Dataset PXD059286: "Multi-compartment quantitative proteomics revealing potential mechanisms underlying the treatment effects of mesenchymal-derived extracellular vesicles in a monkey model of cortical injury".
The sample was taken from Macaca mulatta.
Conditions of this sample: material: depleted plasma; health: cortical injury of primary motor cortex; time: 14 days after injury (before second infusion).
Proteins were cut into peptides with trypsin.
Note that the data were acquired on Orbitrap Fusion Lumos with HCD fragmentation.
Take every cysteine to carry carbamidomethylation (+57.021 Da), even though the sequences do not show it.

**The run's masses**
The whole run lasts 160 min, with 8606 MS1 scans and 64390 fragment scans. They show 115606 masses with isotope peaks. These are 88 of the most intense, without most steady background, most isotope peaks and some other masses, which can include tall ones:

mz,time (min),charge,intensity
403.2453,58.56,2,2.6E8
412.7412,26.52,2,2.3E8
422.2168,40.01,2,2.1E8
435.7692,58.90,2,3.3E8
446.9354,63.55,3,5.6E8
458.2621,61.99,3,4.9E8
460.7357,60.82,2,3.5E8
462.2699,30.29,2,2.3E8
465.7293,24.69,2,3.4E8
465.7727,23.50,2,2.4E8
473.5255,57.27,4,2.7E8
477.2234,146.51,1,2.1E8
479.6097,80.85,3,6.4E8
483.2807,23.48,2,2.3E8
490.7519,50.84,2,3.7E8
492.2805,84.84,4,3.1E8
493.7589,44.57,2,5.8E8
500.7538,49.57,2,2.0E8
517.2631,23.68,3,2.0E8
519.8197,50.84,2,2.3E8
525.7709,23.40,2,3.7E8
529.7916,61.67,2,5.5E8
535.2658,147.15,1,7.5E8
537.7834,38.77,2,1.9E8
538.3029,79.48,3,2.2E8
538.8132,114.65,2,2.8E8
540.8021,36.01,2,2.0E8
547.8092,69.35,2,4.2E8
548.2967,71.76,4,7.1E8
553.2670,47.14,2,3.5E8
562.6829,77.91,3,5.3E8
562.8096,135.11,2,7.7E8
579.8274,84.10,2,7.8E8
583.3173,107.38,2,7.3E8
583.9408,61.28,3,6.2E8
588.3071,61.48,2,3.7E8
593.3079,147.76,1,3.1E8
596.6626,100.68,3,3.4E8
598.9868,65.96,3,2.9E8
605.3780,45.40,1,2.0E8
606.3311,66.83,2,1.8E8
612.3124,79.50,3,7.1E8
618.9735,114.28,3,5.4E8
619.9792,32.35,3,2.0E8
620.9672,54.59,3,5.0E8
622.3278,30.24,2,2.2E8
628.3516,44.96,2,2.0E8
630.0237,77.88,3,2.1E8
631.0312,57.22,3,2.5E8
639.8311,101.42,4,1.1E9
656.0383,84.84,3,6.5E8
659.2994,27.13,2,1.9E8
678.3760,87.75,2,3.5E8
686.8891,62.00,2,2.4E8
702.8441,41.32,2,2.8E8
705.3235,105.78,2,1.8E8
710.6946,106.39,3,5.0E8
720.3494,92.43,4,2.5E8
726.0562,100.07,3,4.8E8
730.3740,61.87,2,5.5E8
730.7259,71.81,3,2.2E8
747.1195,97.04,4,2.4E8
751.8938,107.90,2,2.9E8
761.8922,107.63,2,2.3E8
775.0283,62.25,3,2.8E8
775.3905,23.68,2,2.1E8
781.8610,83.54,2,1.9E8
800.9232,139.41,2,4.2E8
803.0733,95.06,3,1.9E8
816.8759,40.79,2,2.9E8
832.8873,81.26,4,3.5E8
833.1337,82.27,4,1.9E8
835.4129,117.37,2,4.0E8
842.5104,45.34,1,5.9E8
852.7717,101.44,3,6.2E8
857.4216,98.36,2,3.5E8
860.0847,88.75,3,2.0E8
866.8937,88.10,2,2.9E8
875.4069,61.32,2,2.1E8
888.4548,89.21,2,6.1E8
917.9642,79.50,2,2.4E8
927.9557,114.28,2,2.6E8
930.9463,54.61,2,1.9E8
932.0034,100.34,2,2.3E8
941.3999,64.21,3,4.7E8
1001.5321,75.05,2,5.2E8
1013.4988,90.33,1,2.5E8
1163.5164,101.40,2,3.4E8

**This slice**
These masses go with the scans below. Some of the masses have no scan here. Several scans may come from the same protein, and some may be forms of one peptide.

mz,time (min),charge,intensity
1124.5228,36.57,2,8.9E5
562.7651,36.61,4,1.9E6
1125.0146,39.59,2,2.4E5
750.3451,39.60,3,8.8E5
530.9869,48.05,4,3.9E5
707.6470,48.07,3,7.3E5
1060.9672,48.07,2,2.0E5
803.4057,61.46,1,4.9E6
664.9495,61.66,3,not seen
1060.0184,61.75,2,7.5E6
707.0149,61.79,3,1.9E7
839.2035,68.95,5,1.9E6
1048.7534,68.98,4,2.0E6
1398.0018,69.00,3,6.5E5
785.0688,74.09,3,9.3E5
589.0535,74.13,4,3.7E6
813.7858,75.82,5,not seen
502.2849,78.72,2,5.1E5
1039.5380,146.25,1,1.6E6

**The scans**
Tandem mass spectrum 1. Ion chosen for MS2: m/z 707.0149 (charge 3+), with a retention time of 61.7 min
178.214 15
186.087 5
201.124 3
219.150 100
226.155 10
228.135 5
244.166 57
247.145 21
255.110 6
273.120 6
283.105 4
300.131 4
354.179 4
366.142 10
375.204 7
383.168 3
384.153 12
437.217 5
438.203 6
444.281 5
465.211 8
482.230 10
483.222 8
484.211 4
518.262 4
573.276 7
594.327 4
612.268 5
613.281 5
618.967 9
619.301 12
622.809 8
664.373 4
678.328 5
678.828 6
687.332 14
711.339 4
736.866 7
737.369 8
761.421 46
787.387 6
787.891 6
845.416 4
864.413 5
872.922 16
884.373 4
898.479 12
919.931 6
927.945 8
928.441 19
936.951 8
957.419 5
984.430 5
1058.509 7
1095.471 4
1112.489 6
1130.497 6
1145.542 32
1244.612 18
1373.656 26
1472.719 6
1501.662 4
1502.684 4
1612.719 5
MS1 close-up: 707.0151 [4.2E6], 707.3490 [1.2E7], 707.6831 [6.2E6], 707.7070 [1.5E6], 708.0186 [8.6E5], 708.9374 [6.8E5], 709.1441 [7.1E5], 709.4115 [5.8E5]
Marked peaks: 186.087 internal QG, 201.124 internal TV, 219.150 a2, 226.155 y2-H2O, 228.135 internal VQ, 244.166 y2, 247.145 b2, 255.110 internal GNT-H2O, 273.120 internal GNT, 300.131 internal QGN, 375.204 b3, 444.281 y4, 518.262 internal PGYSL, 573.276 y10++, 622.809 y11++, 664.373 y6, 678.328 y12-H2O++, 678.828 y12-H2O++ isotope, 687.332 y12++, 736.866 y13++, 737.369 y13++ isotope, 761.421 y7, 787.387 y14++, 787.891 y14++ isotope, 864.413 y16-NH3++, 872.922 y16++, 898.479 y8, 927.945 y17-H2O++, 928.441 y17-NH3++, 936.951 y17++, 1058.509 y9, 1145.542 y10, 1244.612 y11, 1373.656 y12, 1472.719 y13
Ranked matches:
* FVQGNTVEVSCHPGYSLPK (prob. 0.99)
Protein: Complement factor H (CFH, H9H3P6)

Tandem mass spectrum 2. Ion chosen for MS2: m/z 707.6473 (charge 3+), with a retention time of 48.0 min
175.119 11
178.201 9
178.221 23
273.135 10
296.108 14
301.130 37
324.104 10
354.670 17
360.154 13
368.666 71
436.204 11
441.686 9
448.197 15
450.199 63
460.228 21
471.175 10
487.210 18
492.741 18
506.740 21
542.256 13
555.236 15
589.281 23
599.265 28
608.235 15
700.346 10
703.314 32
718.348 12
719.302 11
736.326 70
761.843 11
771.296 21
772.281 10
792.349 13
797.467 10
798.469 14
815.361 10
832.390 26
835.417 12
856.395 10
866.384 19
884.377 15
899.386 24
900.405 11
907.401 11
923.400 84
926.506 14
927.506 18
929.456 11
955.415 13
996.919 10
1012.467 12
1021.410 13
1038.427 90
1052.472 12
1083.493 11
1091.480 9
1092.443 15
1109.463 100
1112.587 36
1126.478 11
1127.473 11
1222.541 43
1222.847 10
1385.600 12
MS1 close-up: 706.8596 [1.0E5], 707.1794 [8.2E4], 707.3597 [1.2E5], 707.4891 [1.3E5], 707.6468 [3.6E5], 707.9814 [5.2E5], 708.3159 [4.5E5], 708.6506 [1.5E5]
Marked peaks: 175.119 y1, 273.135 internal HY-CO, 296.108 internal CY-CO, 301.130 internal HY, 324.104 internal CY, 360.154 b5-NH3++, 368.666 b5++, 441.686 b6-NH3++, 448.197 internal YFH, 450.199 b6++, 460.228 y4, 506.740 b7++, 542.256 b8++, 555.236 y10++, 599.265 b4, 703.314 y6, 719.302 b5-NH3, 736.326 b5, 761.843 y13++, 866.384 y7, 899.386 b6, 923.400 y8, 996.919 y16++, 1012.467 b7, 1021.410 y9-NH3, 1038.427 y9, 1092.443 y10-NH3, 1109.463 y10, 1222.541 y11, 1385.600 y12
Ranked matches:
* KCYFHYLAN(deam)GYNENNGR (prob. 0.99)
Protein: Complement factor H (CFH, H9H3P6)

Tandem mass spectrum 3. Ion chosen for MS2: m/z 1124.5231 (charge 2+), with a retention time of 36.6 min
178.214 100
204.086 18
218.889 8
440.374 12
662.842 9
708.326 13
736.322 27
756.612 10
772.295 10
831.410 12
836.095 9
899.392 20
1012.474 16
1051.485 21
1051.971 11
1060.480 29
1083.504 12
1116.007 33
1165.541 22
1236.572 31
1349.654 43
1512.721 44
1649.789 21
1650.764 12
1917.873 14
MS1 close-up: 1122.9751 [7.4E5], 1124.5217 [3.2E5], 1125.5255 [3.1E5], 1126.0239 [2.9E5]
Relative to scan 2, the neutral mass is about 127.11 Da heavier. Shared peaks include scan 2's b5, b6 and b7. Moved by the same mass, divided by the ion's charge: that scan's y9 to 1165.541 (y10 here), y10 to 1236.572 (y11 here), y11 to 1349.654 (y12 here), y12 to 1512.721 (y13 here), y16++ to 1060.480 (y17++ here).
Marked peaks: 708.326 a5, 736.322 b5, 831.410 y7, 899.392 b6, 1012.474 b7, 1051.485 y9, 1051.971 y17-NH3++, 1060.480 y17++, 1083.504 b8, 1116.007 parent-NH3++, 1165.541 y10, 1236.572 y11, 1349.654 y12, 1512.721 y13, 1649.789 y14
Ranked matches:
* KCYFHYLANGYNENNGRK (prob. 0.90)
Protein: Complement factor H (CFH, H9H3P6)

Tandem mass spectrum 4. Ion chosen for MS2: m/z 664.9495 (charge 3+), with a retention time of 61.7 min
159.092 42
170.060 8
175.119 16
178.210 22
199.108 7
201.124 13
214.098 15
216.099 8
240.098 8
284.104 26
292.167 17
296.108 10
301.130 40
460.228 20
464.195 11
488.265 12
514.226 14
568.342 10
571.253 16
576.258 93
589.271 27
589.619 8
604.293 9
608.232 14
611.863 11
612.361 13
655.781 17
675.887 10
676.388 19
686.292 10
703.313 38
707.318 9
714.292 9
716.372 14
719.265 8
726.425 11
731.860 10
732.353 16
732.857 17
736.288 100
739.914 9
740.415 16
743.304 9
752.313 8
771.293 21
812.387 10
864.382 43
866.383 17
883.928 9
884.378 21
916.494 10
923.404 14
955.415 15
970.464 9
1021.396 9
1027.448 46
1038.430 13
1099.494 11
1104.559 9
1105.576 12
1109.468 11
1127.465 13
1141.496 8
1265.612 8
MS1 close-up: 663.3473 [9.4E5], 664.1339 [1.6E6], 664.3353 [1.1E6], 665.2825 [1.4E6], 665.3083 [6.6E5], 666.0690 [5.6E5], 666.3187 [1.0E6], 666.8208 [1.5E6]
Relative to scan 2, this peptide measures about 128.09 Da lighter. The peaks in common include scan 2's y1, y4, y6, y7, y8, y9 and y10. Moved by the same mass: scan 2's b5 to 608.232 (b4 here), b6 to 771.293 (b5 here), b7 to 884.378 (b6 here).
Marked peaks: 175.119 y1, 296.108 a2, 460.228 y4, 571.253 y5-H2O, 589.271 y5, 608.232 b4, 686.292 y6-NH3, 703.313 y6, 743.304 a5, 771.293 b5, 866.383 y7, 884.378 b6, 923.404 y8, 955.415 b7, 1021.396 y9-NH3, 1038.430 y9, 1109.468 y10, 1127.465 b9
Ranked matches:
* CYFHYLAN(deam)GYNENNGR (prob. 0.99)
Protein: Complement factor H (CFH, H9H3P6)

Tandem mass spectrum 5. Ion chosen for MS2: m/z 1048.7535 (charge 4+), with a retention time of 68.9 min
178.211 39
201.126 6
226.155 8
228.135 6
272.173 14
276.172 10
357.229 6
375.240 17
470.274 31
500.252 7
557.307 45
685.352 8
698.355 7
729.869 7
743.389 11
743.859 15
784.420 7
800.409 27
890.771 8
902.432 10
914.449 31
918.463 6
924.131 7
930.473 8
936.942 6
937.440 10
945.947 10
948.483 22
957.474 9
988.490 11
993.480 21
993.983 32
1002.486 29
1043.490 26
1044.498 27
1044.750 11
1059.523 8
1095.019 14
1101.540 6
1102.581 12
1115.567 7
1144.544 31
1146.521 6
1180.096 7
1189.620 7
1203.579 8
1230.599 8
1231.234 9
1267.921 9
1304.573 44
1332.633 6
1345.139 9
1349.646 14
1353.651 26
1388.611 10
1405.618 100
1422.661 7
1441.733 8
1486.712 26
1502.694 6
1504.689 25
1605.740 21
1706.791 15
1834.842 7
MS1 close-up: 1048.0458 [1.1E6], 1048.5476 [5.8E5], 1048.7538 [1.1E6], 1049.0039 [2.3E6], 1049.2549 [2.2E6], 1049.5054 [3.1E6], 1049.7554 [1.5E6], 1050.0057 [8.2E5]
Marked peaks: 226.155 internal PK, 228.135 internal VQ, 272.173 y2, 276.172 b2, 357.229 b3-H2O, 375.240 b3, 470.274 y4, 557.307 y5, 685.352 internal PKEQTT, 743.389 y6, 743.859 b13++, 800.409 y7, 902.432 b16++, 914.449 y8, 936.942 b17-H2O++, 937.440 b17-NH3++, 945.947 b17++, 993.480 b18-H2O++, 993.983 b18-NH3++, 1002.486 b18++, 1043.490 y9, 1044.498 parent-NH3++++, 1044.750 parent-NH3++++ isotope, 1095.019 y19++, 1102.581 b10, 1144.544 y10, 1189.620 b11, 1304.573 y11, 1332.633 b12-NH3, 1345.139 y24-NH3++, 1349.646 b12, 1353.651 y24++, 1405.618 y12, 1486.712 b13, 1504.689 y13, 1605.740 y14, 1706.791 y15, 1834.842 y16
Ranked matches:
* KFVQGNTVEVSCHPGYSLPKEQTTVTCTENGWSPTPR (prob. 0.99)
Protein: Complement factor H (CFH, H9H3P6)

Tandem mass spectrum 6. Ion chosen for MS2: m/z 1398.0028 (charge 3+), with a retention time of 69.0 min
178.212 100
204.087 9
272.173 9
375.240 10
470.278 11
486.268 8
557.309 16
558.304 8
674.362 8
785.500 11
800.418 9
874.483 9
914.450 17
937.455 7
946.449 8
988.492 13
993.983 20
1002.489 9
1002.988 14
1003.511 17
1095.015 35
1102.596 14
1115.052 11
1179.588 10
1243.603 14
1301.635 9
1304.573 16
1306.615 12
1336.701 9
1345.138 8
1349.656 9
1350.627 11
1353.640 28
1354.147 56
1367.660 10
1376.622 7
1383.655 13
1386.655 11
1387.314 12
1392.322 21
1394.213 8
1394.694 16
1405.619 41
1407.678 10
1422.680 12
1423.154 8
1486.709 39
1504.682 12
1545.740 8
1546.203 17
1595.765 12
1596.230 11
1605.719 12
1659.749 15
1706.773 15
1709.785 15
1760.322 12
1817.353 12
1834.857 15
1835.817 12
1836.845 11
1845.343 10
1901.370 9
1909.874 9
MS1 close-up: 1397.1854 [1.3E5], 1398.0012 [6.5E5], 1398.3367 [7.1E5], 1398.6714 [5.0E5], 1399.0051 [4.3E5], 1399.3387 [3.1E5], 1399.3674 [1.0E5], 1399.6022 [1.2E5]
Same neutral mass as scan 5, in a different charge state and at about the same time. The peaks in common include that scan's y11, y12, y13, y14, y15, y16, y19++ and y24++.
Marked peaks: 272.173 y2, 375.240 b3, 470.278 y4, 486.268 b4-NH3, 557.309 y5, 674.362 b6, 800.418 y7, 874.483 b8, 914.450 y8, 993.983 b18-NH3++, 1002.489 b18++, 1002.988 b18++ isotope, 1003.511 b9, 1095.015 y19++, 1102.596 b10, 1115.052 b20++, 1179.588 b21++, 1243.603 b22++, 1304.573 y11, 1345.138 y24-NH3++, 1349.656 b12, 1353.640 y24++, 1354.147 y24++ isotope, 1392.322 parent-NH3+++, 1394.213 b25++, 1405.619 y12, 1486.709 b13, 1504.682 y13, 1605.719 y14, 1659.749 y29++, 1706.773 y15, 1834.857 y16, 1836.845 y33-NH3++, 1845.343 y33++, 1901.370 b34-H2O++
Ranked matches:
* KFVQGNTVEVSCHPGYSLPKEQTTVTCTENGWSPTPR (prob. 0.99)
Protein: Complement factor H (CFH, H9H3P6)

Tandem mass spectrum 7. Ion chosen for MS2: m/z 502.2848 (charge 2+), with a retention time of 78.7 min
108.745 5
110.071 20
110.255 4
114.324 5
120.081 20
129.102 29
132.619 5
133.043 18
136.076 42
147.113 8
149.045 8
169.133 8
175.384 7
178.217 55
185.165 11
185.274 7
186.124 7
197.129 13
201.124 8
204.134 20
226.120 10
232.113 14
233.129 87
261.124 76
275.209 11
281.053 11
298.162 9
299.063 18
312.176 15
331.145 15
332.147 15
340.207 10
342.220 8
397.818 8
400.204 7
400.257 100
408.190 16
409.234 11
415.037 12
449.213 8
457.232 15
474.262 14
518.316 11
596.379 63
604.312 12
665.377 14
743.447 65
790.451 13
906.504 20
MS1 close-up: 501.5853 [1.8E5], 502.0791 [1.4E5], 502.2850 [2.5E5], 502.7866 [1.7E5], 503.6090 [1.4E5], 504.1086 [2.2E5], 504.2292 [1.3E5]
Marked peaks: 120.081 imm(F), 129.102 y1-H2O, 136.076 imm(Y), 147.113 y1, 169.133 internal PV-CO, 186.124 y2-H2O, 197.129 internal PV, 204.134 y2, 233.129 a2, 261.124 b2, 400.257 y4, 408.190 b3, 596.379 y6, 604.312 b5, 743.447 y7, 906.504 y8
Ranked matches:
* PYFPVPVGK (prob. 0.99)
Protein: Complement factor H (CFH, H9H3P6)

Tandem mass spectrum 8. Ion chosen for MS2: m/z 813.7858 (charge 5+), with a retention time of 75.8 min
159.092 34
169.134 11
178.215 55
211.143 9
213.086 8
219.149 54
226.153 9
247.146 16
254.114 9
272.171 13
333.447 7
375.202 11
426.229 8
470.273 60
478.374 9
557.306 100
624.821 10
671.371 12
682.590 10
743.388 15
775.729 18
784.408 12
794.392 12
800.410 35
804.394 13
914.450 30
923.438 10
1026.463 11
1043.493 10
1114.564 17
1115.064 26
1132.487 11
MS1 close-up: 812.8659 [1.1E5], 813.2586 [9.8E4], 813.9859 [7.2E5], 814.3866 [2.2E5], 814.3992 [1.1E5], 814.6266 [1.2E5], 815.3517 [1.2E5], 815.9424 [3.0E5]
Marked peaks: 159.092 imm(W), 211.143 internal LP, 219.149 a2, 247.146 b2, 272.171 y2, 375.202 b3, 470.273 y4, 557.306 y5, 743.388 y6, 800.410 y7, 914.450 y8, 1026.463 y9-NH3, 1043.493 y9
Ranked matches:
* FVQGNTVEVSCHPGYSLPKEQTTVTCTENGWSPTPR selected as M+1 (prob. 0.90)
Protein: Complement factor H (CFH, H9H3P6)

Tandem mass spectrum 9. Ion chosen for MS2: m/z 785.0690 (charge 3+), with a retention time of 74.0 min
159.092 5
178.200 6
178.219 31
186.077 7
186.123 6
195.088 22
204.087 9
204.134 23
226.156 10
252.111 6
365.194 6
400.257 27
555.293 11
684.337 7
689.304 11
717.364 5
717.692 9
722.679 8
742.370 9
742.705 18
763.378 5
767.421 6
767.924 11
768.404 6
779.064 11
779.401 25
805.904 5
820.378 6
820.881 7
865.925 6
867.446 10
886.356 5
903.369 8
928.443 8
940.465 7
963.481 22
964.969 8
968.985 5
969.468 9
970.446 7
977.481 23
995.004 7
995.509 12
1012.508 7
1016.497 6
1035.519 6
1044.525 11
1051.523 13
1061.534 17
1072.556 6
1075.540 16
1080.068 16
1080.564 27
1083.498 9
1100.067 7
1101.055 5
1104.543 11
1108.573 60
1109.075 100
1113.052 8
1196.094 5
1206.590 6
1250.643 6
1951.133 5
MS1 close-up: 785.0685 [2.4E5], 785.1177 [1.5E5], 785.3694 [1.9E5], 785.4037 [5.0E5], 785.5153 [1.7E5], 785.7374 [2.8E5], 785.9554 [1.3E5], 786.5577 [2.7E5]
Marked peaks: 186.123 y2-H2O, 195.088 b2, 204.134 y2, 252.111 b3, 365.194 b4, 400.257 y4, 767.421 y13++, 767.924 y13++ isotope, 779.064 parent-H2O+++, 779.401 parent-NH3+++, 820.378 b7, 977.481 b16++, 995.004 y16++, 995.509 y16++ isotope, 1075.540 b18++, 1080.068 y18++, 1080.564 y18++ isotope, 1100.067 y19-NH3++, 1108.573 y19++, 1109.075 y19++ isotope
Ranked matches:
* HGGLYYESMRRPYFPVPVGK (prob. 0.90)
Protein: Complement factor H (CFH, H9H3P6)

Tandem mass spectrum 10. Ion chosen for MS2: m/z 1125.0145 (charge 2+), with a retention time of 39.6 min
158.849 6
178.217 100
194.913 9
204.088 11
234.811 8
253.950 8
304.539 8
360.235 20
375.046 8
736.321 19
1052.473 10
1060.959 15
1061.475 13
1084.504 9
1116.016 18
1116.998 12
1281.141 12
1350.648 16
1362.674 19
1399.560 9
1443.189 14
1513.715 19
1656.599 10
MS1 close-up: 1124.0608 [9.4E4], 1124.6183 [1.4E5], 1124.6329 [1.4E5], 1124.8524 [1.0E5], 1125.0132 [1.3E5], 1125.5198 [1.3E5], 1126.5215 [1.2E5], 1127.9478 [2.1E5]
Against scan 3, the neutral mass is about 0.98 Da heavier. Recurring here: scan 3's b5. Shifted by that mass, divided by the ion's charge: scan 3's y9 to 1052.473, y12 to 1350.648, y13 to 1513.715, y17++ to 1060.959.
Marked peaks: 360.235 y3, 736.321 b5, 1052.473 y9, 1060.959 y17++, 1116.016 parent-H2O++, 1350.648 y12, 1513.715 y13
Ranked matches:
* KCYFHYLANGYNENN(deam)GRK (prob. 0.85)
* something unlisted (prob. 0.15)
Protein: Complement factor H (CFH, H9H3P6)

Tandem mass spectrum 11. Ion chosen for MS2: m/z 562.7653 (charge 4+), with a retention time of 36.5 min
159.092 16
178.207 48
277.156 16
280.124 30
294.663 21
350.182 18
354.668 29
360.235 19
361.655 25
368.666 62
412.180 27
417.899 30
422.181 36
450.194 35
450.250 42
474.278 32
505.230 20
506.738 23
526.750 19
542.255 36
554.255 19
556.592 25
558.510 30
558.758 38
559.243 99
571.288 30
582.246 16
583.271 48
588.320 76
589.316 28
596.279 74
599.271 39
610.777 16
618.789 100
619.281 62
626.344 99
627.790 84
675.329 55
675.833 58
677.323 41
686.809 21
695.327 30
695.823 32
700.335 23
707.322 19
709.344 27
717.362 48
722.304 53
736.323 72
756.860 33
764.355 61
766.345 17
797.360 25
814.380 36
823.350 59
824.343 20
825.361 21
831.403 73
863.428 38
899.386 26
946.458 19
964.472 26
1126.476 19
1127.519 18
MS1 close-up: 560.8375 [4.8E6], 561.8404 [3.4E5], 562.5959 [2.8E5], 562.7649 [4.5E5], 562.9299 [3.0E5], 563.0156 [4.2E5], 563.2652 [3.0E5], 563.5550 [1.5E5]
Same neutral mass as scan 3, in a different charge state and at about the same time. Shared peaks include that scan's b5, b6 and y7.
Marked peaks: 277.156 internal YL, 294.663 y5++, 350.182 y6-H2O++, 360.235 y3, 368.666 b5++, 450.194 b6++, 474.278 y4, 506.738 b7++, 542.255 b8++, 558.510 parent-NH3++++, 558.758 parent-NH3++++ isotope, 571.288 y5-NH3, 583.271 y10++, 588.320 y5, 599.271 b4, 618.789 y11++, 619.281 b10-NH3++, 627.790 b10++, 675.329 y12++, 675.833 y12++ isotope, 700.335 y6-NH3, 707.322 y17+++, 717.362 y6, 736.323 b5, 756.860 y13++, 766.345 b12++, 814.380 y7-NH3, 831.403 y7, 899.386 b6
Ranked matches:
* KCYFHYLANGYNENNGRK (prob. 0.99)
Protein: Complement factor H (CFH, H9H3P6)
Likely co-fragmented peptide: YRLEDSVTYHCSR (3+, m/z 562.60): 422.181 y3, 559.243 y4, 677.323 b5, 722.304 y5, 764.355 b6, 823.350 y6, 863.428 b7, 964.472 b8

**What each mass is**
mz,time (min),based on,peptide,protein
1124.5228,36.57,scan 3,KCYFHYLANGYNENNGRK,CFH
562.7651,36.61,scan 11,KCYFHYLANGYNENNGRK,CFH
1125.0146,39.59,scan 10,KCYFHYLANGYNENN(deam)GRK,CFH
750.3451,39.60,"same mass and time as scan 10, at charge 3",KCYFHYLANGYNENN(deam)GRK,CFH
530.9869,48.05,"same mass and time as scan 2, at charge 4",KCYFHYLAN(deam)GYNENNGR,CFH
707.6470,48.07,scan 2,KCYFHYLAN(deam)GYNENNGR,CFH
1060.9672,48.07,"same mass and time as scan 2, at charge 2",KCYFHYLAN(deam)GYNENNGR,CFH
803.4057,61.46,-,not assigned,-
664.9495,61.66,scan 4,CYFHYLAN(deam)GYNENNGR,CFH
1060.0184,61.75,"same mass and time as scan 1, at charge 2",FVQGNTVEVSCHPGYSLPK,CFH
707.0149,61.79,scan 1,FVQGNTVEVSCHPGYSLPK,CFH
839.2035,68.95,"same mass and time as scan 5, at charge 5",KFVQGNTVEVSCHPGYSLPKEQTTVTCTENGWSPTPR,CFH
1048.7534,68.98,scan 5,KFVQGNTVEVSCHPGYSLPKEQTTVTCTENGWSPTPR,CFH
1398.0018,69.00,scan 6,KFVQGNTVEVSCHPGYSLPKEQTTVTCTENGWSPTPR,CFH
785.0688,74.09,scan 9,HGGLYYESMRRPYFPVPVGK,CFH
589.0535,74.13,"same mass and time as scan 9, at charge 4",HGGLYYESMRRPYFPVPVGK,CFH
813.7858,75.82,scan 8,FVQGNTVEVSCHPGYSLPKEQTTVTCTENGWSPTPR selected as M+1,CFH
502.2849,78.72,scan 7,PYFPVPVGK,CFH
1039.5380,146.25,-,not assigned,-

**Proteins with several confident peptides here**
- Scans 1, 2, 3, 4, 5, 6, 7, 8, 9, 10 and 11: 8 peptides of Complement factor H (CFH, H9H3P6). These scans cover residues 332-351 and 388-441 of its 1235 residues.